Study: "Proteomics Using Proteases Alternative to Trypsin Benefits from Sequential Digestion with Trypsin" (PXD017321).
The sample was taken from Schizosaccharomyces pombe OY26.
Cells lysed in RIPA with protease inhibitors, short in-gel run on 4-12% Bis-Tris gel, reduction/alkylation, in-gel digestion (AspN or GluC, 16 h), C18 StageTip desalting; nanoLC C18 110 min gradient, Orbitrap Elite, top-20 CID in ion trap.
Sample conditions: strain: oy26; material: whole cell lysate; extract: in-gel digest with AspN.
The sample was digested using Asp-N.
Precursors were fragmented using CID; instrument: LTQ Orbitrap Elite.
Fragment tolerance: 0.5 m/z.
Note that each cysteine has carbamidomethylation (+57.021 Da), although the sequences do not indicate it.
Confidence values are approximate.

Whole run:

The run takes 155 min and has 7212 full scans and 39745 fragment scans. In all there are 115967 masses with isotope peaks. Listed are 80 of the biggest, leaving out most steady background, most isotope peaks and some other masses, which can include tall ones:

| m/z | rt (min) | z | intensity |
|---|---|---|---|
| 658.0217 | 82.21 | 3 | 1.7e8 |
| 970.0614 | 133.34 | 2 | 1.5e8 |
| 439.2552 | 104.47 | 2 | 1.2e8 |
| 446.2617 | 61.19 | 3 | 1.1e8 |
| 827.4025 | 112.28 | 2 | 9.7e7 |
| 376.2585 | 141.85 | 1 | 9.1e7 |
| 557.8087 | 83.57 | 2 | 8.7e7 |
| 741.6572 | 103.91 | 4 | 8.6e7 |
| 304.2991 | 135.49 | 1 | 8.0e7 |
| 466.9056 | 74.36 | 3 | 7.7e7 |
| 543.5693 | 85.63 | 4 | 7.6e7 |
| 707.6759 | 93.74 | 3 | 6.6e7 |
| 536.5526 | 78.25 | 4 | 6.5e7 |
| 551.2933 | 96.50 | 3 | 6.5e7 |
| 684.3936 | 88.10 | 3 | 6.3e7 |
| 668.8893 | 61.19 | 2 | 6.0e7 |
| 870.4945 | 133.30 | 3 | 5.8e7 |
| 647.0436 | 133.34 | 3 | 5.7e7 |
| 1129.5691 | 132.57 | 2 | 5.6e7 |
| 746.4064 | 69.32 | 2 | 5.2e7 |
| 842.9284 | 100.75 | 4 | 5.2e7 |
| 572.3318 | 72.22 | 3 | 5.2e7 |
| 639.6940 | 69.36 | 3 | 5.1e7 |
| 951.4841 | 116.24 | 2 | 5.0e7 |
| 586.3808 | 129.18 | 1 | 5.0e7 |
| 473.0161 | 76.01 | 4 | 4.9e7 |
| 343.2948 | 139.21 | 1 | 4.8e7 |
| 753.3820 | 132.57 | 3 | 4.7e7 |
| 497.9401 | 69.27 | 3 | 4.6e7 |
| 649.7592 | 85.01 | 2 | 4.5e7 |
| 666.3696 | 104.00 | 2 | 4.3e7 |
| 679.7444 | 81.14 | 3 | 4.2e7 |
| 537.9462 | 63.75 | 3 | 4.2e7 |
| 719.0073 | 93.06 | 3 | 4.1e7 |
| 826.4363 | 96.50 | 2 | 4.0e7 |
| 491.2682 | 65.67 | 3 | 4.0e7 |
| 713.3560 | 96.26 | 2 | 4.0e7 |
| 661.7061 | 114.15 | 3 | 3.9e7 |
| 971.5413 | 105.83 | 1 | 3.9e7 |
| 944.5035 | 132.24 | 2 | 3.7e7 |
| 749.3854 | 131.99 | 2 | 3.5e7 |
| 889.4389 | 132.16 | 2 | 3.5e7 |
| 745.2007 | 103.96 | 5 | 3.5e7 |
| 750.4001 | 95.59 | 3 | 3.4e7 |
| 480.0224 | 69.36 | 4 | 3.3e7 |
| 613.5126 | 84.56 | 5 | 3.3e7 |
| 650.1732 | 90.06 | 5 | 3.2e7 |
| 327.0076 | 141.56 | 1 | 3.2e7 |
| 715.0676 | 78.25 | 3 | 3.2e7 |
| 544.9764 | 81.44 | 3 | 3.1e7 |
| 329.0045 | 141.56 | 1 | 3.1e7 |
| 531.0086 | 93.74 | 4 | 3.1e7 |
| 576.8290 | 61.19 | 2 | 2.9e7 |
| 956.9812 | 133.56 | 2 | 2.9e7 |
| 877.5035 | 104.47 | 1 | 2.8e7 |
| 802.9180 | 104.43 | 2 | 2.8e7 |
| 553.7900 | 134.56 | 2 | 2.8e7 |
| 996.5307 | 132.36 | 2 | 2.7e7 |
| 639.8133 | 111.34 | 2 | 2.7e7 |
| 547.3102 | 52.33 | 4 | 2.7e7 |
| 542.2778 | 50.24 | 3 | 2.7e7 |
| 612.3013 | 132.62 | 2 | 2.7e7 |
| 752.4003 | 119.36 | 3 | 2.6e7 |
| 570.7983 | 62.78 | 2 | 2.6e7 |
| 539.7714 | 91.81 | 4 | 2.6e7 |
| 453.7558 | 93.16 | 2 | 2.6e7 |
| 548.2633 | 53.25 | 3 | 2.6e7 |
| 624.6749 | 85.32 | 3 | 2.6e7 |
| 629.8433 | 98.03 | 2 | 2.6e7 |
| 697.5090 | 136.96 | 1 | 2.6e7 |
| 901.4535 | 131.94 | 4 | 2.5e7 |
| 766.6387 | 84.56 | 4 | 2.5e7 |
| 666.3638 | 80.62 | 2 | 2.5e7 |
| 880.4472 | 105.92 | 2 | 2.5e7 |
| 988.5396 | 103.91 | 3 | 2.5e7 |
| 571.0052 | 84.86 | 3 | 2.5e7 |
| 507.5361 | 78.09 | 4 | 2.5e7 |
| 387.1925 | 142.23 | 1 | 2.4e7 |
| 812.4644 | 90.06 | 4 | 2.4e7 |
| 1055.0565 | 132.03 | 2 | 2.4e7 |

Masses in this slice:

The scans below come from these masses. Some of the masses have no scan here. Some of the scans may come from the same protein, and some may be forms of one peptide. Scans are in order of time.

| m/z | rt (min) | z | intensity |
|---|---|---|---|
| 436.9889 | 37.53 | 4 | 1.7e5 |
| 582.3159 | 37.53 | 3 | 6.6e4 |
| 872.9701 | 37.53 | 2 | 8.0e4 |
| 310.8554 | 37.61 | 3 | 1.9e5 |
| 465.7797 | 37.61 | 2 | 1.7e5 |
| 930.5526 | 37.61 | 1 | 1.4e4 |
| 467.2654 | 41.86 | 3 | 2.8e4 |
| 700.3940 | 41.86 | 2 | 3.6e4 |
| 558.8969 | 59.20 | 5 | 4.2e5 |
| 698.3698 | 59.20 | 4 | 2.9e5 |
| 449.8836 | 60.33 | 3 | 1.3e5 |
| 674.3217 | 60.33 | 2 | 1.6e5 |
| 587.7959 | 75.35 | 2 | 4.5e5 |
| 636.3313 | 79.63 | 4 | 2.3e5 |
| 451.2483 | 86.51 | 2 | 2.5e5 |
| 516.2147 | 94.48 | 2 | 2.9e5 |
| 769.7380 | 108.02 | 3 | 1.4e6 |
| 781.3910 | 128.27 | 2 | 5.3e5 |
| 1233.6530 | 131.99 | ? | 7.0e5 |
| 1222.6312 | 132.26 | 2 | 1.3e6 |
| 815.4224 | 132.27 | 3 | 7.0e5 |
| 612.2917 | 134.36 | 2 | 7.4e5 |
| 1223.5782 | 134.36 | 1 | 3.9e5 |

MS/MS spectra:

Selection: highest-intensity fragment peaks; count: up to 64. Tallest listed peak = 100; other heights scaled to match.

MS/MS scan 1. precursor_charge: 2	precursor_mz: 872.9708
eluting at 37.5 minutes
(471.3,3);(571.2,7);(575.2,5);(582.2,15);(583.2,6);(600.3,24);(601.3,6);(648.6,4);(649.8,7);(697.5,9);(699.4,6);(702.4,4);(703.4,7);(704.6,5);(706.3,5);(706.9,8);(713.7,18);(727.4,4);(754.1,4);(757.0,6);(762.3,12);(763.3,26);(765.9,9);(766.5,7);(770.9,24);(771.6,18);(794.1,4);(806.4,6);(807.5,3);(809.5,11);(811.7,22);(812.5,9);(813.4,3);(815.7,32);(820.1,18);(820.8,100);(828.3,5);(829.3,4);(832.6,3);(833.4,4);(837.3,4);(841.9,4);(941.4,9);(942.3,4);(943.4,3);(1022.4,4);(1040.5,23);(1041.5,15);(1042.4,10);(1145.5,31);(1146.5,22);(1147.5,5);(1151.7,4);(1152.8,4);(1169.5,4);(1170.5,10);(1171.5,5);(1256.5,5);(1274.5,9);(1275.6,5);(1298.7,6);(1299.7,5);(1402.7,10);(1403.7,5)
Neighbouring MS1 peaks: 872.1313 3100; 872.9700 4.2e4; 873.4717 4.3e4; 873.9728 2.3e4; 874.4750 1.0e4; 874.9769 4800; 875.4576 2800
ID: DVKKEPSEEKKLEVS
Match confidence: 0.99
Protein: Coronin-like protein crn1 (crn1, O13923)
Identified fragments:
471.3  b(4)
575.2  y(5)
582.2  b(5)-H2O
600.3  b(5)
601.3  b(5) iso1
703.4  y(6)
765.9  y(13)++
770.9  b(13)++
815.7  y(14)++
820.8  b(14)++
1145.5  y(10)
1146.5  y(10) iso1
1170.5  b(10)
1171.5  b(10) iso1
1256.5  y(11)-H2O
1274.5  y(11)
1275.6  y(11) iso1
1298.7  b(11)
1299.7  b(11) iso1
1402.7  y(12)
1403.7  y(12) iso1

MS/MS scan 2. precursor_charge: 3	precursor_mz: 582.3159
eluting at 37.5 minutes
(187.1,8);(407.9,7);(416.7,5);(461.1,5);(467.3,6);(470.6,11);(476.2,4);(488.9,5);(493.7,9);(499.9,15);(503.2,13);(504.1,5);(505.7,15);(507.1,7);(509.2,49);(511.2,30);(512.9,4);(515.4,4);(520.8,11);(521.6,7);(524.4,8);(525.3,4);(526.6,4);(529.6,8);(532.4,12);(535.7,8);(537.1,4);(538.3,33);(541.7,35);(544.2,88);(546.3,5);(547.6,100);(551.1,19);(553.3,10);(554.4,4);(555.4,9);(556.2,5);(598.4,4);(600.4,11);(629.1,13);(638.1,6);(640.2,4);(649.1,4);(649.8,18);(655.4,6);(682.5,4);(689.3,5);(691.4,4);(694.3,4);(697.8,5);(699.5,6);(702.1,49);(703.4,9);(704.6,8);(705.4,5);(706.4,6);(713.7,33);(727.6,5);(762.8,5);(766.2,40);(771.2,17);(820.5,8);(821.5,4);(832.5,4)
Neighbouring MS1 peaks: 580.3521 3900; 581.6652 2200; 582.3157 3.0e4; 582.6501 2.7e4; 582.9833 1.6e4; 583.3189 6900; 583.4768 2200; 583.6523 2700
The same neutral mass as scan 1, in a different charge state and at about the same time. Shared peaks include that scan's b(5), b(13)++, b(14)++, y(6) and y(13)++.
ID: DVKKEPSEEKKLEVS
Match confidence: 0.99
Protein: Coronin-like protein crn1 (crn1, O13923)
Identified fragments:
416.7  y(7)++
511.2  y(13)+++
544.2  y(14)+++
547.6  b(14)+++
600.4  b(5)
638.1  y(11)++
649.8  b(11)++
702.1  y(12)++
703.4  y(6)
706.4  b(12)++
766.2  y(13)++
771.2  b(13)++
820.5  b(14)++
832.5  y(7)

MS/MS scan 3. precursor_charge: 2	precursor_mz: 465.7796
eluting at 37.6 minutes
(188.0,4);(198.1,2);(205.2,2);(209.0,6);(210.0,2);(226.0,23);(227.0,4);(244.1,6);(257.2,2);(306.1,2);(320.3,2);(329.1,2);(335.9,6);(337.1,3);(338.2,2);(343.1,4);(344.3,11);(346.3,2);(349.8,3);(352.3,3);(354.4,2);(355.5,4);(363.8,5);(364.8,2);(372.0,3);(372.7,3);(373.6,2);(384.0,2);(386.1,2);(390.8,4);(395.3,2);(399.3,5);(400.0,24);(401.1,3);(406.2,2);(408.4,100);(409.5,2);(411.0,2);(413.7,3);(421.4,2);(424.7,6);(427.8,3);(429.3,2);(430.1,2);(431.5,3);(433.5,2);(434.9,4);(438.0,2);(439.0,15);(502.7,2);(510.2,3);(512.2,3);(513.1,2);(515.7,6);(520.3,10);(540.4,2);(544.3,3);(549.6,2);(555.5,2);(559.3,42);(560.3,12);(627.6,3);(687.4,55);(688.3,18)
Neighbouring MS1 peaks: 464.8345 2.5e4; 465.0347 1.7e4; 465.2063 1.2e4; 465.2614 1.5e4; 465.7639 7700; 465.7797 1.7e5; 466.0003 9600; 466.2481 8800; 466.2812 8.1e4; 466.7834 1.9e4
ID: DKKVRVW
Match confidence: 0.99
Protein: Coronin-like protein crn1 (crn1, O13923)
Identified fragments:
226.0  b(2)-H2O
244.1  b(2)
344.3  a(3) or y(5)++
372.0  b(3)
408.4  y(6)++
559.3  y(4)
560.3  y(4) iso1
687.4  y(5)
688.3  y(5) iso1

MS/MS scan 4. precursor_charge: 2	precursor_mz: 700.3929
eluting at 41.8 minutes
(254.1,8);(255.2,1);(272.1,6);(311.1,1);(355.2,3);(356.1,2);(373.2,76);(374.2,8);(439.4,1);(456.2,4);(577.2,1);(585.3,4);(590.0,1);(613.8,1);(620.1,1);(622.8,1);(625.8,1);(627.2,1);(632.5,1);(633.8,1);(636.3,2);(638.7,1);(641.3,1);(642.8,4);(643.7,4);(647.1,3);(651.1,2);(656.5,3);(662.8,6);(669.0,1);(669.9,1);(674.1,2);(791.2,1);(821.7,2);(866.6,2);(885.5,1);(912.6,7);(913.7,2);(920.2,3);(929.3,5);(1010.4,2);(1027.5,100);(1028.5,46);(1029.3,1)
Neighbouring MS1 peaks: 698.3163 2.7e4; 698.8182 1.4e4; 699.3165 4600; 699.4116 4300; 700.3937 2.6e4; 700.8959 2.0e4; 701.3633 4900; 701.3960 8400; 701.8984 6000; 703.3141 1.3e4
ID: DKKVRVWDPRT
Match confidence: 0.99
Protein: Coronin-like protein crn1 (crn1, O13923)
Identified fragments:
373.2  y(3)
374.2  y(3) iso1
456.2  y(7)-H2O++
642.8  y(10)++
912.6  b(7)
913.7  b(7) iso1
929.3  y(7)
1027.5  b(8)
1028.5  y(8)

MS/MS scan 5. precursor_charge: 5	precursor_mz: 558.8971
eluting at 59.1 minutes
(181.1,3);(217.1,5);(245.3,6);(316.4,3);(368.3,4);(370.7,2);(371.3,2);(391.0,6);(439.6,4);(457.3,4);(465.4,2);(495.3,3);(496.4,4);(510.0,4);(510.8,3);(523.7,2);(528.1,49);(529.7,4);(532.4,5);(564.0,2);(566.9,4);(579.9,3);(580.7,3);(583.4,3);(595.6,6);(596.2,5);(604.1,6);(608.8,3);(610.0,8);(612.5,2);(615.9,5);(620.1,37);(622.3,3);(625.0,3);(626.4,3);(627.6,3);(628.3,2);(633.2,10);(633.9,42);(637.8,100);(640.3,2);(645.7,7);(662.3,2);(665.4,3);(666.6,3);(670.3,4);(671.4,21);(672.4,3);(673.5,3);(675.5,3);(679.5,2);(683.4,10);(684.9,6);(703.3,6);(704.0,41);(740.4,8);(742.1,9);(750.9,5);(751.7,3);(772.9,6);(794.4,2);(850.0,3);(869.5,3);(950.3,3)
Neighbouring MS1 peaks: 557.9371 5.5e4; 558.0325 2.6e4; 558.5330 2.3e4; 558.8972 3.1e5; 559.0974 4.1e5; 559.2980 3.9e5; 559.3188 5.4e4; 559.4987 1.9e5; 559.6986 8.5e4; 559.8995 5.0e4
ID: DEAPKAAPLAESKKVEEKEPFYVSK
Match confidence: 0.99
Protein: Coronin-like protein crn1 (crn1, O13923)
Identified fragments:
496.4  y(4)
612.5  b(6)
671.4  y(17)+++
683.4  b(7)
740.4  y(6)
742.1  y(12)++
869.5  y(7)

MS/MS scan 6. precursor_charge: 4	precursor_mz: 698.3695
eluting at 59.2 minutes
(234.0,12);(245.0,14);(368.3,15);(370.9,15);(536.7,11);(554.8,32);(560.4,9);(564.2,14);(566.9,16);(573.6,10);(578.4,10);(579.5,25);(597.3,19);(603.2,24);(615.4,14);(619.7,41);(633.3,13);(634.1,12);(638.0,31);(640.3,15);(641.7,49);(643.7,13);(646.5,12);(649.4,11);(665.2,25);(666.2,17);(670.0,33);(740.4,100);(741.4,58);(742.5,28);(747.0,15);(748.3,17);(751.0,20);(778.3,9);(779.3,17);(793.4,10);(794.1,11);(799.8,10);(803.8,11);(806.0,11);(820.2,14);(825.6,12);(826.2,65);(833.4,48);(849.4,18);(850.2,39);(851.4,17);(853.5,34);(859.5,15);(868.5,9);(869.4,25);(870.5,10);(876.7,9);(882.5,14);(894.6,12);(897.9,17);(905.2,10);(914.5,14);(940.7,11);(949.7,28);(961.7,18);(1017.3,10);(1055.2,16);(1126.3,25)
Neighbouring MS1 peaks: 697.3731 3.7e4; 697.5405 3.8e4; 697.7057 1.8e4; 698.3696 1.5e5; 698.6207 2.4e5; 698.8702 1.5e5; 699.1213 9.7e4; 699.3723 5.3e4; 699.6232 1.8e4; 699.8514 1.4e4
ID: DEAPKAAPLAESKKVEEKEPFYVSK
Match confidence: 0.99
Protein: Coronin-like protein crn1 (crn1, O13923)
Identified fragments:
234.0  y(2)
245.0  b(2)
566.9  y(14)+++
641.7  b(18)+++
665.2  b(7)-H2O or y(17)-H2O+++
740.4  y(6)
741.4  y(6) iso1
806.0  y(13)++
826.2  y(22)+++
833.4  b(16)++
851.4  y(7)-H2O
853.5  b(23)+++
869.4  y(7)
870.5  y(7) iso1
949.7  y(16)++
961.7  b(18)++

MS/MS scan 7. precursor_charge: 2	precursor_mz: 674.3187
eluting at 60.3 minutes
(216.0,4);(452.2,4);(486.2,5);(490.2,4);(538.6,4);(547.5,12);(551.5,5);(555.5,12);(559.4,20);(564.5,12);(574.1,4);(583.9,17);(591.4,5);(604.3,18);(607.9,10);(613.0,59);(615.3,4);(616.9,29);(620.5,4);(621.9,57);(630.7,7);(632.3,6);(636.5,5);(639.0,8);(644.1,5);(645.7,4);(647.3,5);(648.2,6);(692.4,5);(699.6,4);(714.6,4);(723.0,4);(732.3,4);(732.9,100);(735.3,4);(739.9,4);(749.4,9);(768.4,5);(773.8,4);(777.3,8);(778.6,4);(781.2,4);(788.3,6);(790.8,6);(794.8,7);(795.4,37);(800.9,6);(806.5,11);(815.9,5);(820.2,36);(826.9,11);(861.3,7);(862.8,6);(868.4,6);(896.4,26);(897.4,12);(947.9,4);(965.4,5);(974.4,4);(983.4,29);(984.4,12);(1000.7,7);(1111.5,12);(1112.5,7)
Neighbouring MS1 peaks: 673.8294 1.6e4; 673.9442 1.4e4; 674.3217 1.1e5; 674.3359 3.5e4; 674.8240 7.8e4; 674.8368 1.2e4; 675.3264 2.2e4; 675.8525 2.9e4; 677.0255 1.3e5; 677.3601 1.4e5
ID: DRFATTGFSKMS
Match confidence: 0.99
Protein: Coronin-like protein crn1 (crn1, O13923)
Identified fragments:
452.2  y(4)
490.2  b(4)
574.1  b(5)-NH3
591.4  b(5)
607.9  y(11)-H2O++
613.0  b(11)-H2O++
616.9  y(11)++
621.9  b(11)++
692.4  b(6)
732.3  b(7)-NH3
749.4  b(7)
868.4  a(8)
896.4  b(8)
897.4  b(8) iso1
965.4  b(9)-H2O
983.4  b(9)
984.4  b(9) iso1
1111.5  b(10)
1112.5  b(10) iso1

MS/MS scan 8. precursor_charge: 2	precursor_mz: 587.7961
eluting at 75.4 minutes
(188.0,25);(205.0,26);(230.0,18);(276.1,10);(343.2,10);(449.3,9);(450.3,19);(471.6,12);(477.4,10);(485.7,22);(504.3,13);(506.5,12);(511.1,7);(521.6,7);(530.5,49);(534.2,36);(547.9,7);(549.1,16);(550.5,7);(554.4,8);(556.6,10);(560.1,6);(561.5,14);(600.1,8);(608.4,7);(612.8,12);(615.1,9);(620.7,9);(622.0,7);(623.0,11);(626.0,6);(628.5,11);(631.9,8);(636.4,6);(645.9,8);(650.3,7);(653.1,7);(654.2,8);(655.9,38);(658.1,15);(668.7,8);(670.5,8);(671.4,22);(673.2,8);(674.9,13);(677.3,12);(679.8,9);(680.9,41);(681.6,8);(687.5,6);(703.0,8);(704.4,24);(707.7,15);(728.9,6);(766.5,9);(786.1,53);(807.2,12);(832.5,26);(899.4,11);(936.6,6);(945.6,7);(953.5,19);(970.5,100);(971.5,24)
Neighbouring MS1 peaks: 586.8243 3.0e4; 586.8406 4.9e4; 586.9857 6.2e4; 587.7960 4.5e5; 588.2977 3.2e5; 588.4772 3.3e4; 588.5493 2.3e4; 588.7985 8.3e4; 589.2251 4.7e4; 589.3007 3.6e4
ID: DNIKLSNNAW
Match confidence: 0.99
Protein: Coronin-like protein crn1 (crn1, O13923)
Identified fragments:
205.0  y(1)
230.0  b(2)
276.1  y(2)
343.2  b(3)
504.3  y(4)
530.5  y(9)++
671.4  b(6)
704.4  y(6)
832.5  y(7)
899.4  b(8)
945.6  y(8)
953.5  b(9)-NH3
970.5  b(9)
971.5  b(9) iso1

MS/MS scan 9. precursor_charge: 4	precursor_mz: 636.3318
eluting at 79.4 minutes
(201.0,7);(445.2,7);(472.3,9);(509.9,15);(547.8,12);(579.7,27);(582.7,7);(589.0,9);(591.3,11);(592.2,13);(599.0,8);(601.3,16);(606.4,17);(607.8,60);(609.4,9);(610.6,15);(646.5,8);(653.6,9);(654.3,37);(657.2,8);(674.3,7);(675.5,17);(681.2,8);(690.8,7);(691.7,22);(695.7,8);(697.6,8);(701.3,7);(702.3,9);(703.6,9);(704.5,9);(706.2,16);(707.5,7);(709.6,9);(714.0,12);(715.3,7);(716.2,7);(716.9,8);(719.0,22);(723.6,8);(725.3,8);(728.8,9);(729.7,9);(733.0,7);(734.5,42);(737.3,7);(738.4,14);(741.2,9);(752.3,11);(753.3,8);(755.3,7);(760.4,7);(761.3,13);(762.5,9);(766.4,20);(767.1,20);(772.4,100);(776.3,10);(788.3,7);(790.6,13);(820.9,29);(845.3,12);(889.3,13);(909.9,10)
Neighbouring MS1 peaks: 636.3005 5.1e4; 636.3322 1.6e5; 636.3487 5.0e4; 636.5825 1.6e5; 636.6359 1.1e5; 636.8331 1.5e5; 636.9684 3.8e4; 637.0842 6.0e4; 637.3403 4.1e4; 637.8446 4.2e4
ID: DLNKRFEGFEKRYEEELAIR
Match confidence: 0.90
Protein: Coronin-like protein crn1 (crn1, O13923)
Identified fragments:
201.0  a(2)
472.3  y(4)
601.3  y(5)
609.4  b(5)-H2O
654.3  y(10)++
734.5  y(17)+++
761.3  b(12)++
772.4  y(18)+++

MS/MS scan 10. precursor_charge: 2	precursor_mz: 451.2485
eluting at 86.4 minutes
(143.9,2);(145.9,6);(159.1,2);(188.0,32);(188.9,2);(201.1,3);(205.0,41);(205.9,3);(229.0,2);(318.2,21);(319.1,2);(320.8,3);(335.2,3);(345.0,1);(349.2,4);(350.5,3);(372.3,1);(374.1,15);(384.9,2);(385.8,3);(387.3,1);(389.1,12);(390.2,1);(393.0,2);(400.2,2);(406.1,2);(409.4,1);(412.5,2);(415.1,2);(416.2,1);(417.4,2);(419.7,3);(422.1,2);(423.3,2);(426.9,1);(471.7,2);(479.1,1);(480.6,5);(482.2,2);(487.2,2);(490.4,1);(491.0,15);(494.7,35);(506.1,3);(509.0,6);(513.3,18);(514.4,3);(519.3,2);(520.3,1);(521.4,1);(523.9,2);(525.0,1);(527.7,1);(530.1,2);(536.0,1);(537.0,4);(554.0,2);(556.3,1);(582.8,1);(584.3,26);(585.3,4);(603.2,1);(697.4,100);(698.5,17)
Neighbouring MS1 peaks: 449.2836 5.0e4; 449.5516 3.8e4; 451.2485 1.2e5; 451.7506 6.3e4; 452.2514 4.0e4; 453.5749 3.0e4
ID: DRQIALW
Match confidence: 0.80
Protein: Coronin-like protein crn1 (crn1, O13923), if the peptide is right
Identified fragments:
159.1  immonium W
205.0  y(1)
318.2  y(2)
389.1  y(3)
390.2  y(3) iso1
513.3  b(4)
514.4  b(4) iso1
584.3  b(5)
585.3  b(5) iso1
697.4  b(6)
698.5  b(6) iso1

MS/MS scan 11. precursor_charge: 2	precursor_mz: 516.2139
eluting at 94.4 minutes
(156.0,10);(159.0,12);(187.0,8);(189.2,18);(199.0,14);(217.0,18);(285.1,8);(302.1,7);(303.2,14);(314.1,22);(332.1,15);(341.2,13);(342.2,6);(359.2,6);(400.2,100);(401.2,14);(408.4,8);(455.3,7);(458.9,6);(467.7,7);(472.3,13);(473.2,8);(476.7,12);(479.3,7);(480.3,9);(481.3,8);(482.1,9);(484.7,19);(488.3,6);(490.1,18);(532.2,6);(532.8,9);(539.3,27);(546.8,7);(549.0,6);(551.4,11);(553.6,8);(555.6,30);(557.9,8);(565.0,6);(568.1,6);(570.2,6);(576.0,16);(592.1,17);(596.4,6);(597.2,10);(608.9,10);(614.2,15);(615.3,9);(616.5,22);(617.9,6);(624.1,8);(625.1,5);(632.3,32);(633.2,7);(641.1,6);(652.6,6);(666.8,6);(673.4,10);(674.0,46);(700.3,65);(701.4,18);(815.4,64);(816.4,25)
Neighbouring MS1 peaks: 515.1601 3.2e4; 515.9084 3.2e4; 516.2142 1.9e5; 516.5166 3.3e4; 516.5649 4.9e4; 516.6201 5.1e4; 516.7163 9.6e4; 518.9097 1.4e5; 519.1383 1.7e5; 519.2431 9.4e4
ID: DTDWNPFH
Match confidence: 0.99
Protein: Coronin-like protein crn1 (crn1, O13923)
Identified fragments:
156.0  y(1)
159.0  immonium W
189.2  a(2)
199.0  b(2)-H2O
217.0  b(2)
285.1  y(2)-H2O
303.2  y(2)
314.1  b(3)-H2O
332.1  b(3)
400.2  y(3)
401.2  y(3) iso1
458.9  y(7)++
614.2  b(5)-H2O
632.3  b(5)
633.2  b(5) iso1
700.3  y(5)
701.4  y(5) iso1
815.4  y(6)
816.4  y(6) iso1

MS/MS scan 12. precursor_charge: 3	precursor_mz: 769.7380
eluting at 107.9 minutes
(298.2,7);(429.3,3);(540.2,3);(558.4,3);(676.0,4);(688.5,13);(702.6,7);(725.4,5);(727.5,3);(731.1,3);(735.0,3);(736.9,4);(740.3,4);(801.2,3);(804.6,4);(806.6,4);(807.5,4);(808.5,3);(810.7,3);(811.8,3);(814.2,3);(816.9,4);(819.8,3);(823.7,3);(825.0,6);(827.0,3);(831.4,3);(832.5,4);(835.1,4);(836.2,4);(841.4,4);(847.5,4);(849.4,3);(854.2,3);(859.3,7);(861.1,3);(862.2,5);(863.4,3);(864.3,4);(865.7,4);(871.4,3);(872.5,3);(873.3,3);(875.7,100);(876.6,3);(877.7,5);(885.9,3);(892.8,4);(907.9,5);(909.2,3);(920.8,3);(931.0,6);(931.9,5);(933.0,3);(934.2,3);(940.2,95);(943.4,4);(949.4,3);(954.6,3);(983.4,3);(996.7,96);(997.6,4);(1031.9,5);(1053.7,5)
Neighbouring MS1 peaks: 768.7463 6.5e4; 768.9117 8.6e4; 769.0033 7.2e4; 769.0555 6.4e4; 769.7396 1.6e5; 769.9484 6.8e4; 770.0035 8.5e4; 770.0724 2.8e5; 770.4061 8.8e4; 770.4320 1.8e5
ID: DSIIEPISFIVPRRSESFQS
Match confidence: 0.90
Protein: Coronin-like protein crn1 (crn1, O13923)
Identified fragments:
429.3  b(4)
875.7  y(15)++
940.2  y(16)++
996.7  y(17)++ or y(8)

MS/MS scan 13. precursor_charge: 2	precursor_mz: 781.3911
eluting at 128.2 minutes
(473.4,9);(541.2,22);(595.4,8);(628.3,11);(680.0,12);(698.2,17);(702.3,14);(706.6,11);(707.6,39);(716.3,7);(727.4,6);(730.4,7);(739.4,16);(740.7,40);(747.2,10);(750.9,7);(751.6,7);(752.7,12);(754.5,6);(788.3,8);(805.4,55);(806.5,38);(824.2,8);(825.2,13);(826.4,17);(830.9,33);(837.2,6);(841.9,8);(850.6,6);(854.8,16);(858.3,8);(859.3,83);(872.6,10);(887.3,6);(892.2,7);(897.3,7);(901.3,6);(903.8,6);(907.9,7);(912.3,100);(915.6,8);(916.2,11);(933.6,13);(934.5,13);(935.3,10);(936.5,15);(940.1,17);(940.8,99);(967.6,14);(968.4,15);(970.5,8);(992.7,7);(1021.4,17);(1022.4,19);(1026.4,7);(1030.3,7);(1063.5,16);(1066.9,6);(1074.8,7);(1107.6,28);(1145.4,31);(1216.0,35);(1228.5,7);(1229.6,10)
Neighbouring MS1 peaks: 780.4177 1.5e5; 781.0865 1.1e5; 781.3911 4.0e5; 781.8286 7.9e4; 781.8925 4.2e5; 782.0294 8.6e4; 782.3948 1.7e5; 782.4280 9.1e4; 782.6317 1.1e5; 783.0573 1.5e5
ID: DPTNLSEPIGGFTTL
Match confidence: 0.90
Protein: Coronin-like protein crn1 (crn1, O13923)
Identified fragments:
541.2  b(5)
595.4  y(6)
628.3  b(6)
739.4  b(7)-H2O
805.4  y(8)
837.2  b(8)-NH3
934.5  y(9)
935.3  y(9) iso1
967.6  b(9)
1021.4  y(10)
1063.5  b(11)-H2O
1228.5  b(12)

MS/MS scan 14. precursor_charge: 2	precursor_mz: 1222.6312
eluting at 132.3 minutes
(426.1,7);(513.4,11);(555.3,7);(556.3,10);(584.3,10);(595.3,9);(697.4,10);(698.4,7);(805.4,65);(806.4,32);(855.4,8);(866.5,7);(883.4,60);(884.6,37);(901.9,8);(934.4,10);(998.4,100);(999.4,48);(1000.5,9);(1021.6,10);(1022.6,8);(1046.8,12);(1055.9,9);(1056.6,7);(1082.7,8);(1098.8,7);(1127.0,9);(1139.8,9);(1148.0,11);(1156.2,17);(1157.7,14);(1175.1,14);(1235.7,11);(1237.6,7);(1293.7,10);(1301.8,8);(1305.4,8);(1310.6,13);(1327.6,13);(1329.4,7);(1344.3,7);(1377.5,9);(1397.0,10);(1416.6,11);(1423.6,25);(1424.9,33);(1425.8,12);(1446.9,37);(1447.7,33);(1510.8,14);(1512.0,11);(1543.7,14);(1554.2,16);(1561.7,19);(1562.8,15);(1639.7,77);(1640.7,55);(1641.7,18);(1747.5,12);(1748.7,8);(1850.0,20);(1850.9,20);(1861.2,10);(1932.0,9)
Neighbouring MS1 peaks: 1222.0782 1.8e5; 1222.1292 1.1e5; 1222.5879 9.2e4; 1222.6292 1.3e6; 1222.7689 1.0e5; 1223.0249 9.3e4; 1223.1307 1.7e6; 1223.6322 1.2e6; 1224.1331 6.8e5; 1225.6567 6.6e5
Compared with scan 13, this peptide measures about 882.48 Da heavier. The peaks in common include scan 13's y(6), y(8), y(9) and y(10). Moved by the same mass: scan 13's b(5) to 1423.6 (b(12) here), b(6) to 1510.8 (b(13) here), b(9) to 1850.0 (b(16) here).
ID: DRQIALWDPTNLSEPIGGFTTL
Match confidence: 0.99
Protein: Coronin-like protein crn1 (crn1, O13923)
Identified fragments:
513.4  b(4)
556.3  a(5)
584.3  b(5)
595.3  y(6)
697.4  b(6)
805.4  y(8)
806.4  y(8) iso1
855.4  a(7)
866.5  b(7)-NH3
883.4  b(7)
884.6  b(7) iso1
934.4  y(9)
998.4  b(8)
999.4  b(8) iso1
1021.6  y(10)
1022.6  y(10) iso1
1156.2  y(21)-H2O++
1310.6  b(11)
1423.6  b(12)
1446.9  y(14)
1447.7  y(14) iso1
1510.8  b(13)
1512.0  b(13) iso1
1543.7  y(15)-H2O
1561.7  y(15)
1562.8  y(15) iso1
1639.7  b(14)
1640.7  b(14) iso1
1850.0  b(16)
1850.9  b(16) iso1
1932.0  y(18)

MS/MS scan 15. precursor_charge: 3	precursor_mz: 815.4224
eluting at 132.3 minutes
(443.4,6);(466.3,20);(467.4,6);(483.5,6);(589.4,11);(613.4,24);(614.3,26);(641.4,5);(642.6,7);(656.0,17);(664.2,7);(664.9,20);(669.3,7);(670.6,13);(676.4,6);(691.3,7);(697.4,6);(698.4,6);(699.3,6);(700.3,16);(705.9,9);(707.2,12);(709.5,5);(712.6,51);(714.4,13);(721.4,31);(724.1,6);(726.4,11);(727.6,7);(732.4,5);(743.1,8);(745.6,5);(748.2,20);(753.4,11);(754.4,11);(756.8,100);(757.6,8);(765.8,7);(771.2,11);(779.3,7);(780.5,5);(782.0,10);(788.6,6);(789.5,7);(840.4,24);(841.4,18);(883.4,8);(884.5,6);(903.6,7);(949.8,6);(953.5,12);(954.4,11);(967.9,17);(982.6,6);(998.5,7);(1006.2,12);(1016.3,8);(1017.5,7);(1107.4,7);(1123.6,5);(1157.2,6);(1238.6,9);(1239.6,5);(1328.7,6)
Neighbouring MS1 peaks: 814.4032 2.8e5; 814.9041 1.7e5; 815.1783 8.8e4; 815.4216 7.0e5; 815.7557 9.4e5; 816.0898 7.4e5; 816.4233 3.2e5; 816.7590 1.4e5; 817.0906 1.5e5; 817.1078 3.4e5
The same neutral mass as scan 14, at another charge and at about the same time. Shared peaks include that scan's b(6), b(7) and b(8).
ID: DRQIALWDPTNLSEPIGGFTTL
Match confidence: 0.90
Protein: Coronin-like protein crn1 (crn1, O13923)
Identified fragments:
656.0  b(11)++
697.4  b(6)
712.6  b(12)++
883.4  b(7)
982.6  b(18)++
998.5  b(8)
1157.2  b(21)++

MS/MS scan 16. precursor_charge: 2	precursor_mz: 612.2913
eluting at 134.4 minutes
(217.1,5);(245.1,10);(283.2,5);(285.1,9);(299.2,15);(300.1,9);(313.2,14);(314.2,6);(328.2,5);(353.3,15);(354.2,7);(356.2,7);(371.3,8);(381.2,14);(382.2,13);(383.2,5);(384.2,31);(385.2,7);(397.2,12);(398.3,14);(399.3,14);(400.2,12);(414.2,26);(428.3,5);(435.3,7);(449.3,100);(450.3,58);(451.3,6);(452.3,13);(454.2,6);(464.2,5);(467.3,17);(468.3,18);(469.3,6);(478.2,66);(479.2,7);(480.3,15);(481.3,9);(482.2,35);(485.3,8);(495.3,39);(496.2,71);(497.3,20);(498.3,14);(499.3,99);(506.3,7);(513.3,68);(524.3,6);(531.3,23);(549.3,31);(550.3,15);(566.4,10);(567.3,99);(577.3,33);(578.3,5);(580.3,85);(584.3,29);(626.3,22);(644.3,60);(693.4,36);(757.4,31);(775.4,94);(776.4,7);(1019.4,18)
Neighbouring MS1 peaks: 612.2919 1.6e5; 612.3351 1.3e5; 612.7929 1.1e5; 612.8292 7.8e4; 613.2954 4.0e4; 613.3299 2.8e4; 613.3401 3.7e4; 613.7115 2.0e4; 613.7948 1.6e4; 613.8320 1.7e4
ID: DTGSGILMPFW
Match confidence: 0.99
Protein: Coronin-like protein crn1 (crn1, O13923)
Identified fragments:
217.1  b(2)
449.3  y(3)
531.3  b(6)
580.3  y(4)
626.3  b(7)-H2O
644.3  b(7)
693.4  y(5)
757.4  b(8)-H2O
775.4  b(8)
776.4  b(8) iso1
1019.4  b(10)

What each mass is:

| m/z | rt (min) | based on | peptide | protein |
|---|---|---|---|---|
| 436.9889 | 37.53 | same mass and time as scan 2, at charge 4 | DVKKEPSEEKKLEVS | crn1 |
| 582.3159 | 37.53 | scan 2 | DVKKEPSEEKKLEVS | crn1 |
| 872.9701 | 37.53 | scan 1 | DVKKEPSEEKKLEVS | crn1 |
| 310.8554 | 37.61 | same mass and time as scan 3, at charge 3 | DKKVRVW | crn1 |
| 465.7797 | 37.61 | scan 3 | DKKVRVW | crn1 |
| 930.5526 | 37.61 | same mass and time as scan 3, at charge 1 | DKKVRVW | crn1 |
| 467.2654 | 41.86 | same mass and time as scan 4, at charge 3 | DKKVRVWDPRT | crn1 |
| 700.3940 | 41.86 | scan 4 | DKKVRVWDPRT | crn1 |
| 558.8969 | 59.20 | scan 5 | DEAPKAAPLAESKKVEEKEPFYVSK | crn1 |
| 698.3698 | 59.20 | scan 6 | DEAPKAAPLAESKKVEEKEPFYVSK | crn1 |
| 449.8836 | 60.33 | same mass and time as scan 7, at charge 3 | DRFATTGFSKMS | crn1 |
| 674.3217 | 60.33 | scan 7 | DRFATTGFSKMS | crn1 |
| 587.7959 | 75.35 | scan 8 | DNIKLSNNAW | crn1 |
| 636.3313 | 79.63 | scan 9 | DLNKRFEGFEKRYEEELAIR | crn1 |
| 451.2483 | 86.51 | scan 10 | DRQIALW (uncertain) | crn1, if the peptide is right |
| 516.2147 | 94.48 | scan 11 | DTDWNPFH | crn1 |
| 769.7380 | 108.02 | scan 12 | DSIIEPISFIVPRRSESFQS | crn1 |
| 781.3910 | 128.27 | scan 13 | DPTNLSEPIGGFTTL | crn1 |
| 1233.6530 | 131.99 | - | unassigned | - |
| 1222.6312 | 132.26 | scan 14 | DRQIALWDPTNLSEPIGGFTTL | crn1 |
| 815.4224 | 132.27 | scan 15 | DRQIALWDPTNLSEPIGGFTTL | crn1 |
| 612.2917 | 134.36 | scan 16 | DTGSGILMPFW | crn1 |
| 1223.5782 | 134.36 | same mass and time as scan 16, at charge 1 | DTGSGILMPFW | crn1 |

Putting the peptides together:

- Scans 1, 2, 3, 4, 5, 6, 7, 8, 9, 11, 12, 13, 14, 15 and 16: 12 peptides of Coronin-like protein crn1 (crn1, O13923). These scans cover residues 26-35, 86-93, 197-207, 232-276, 342-361, 508-547 and 559-578 of its 601 residues. Scan 10 may belong here too.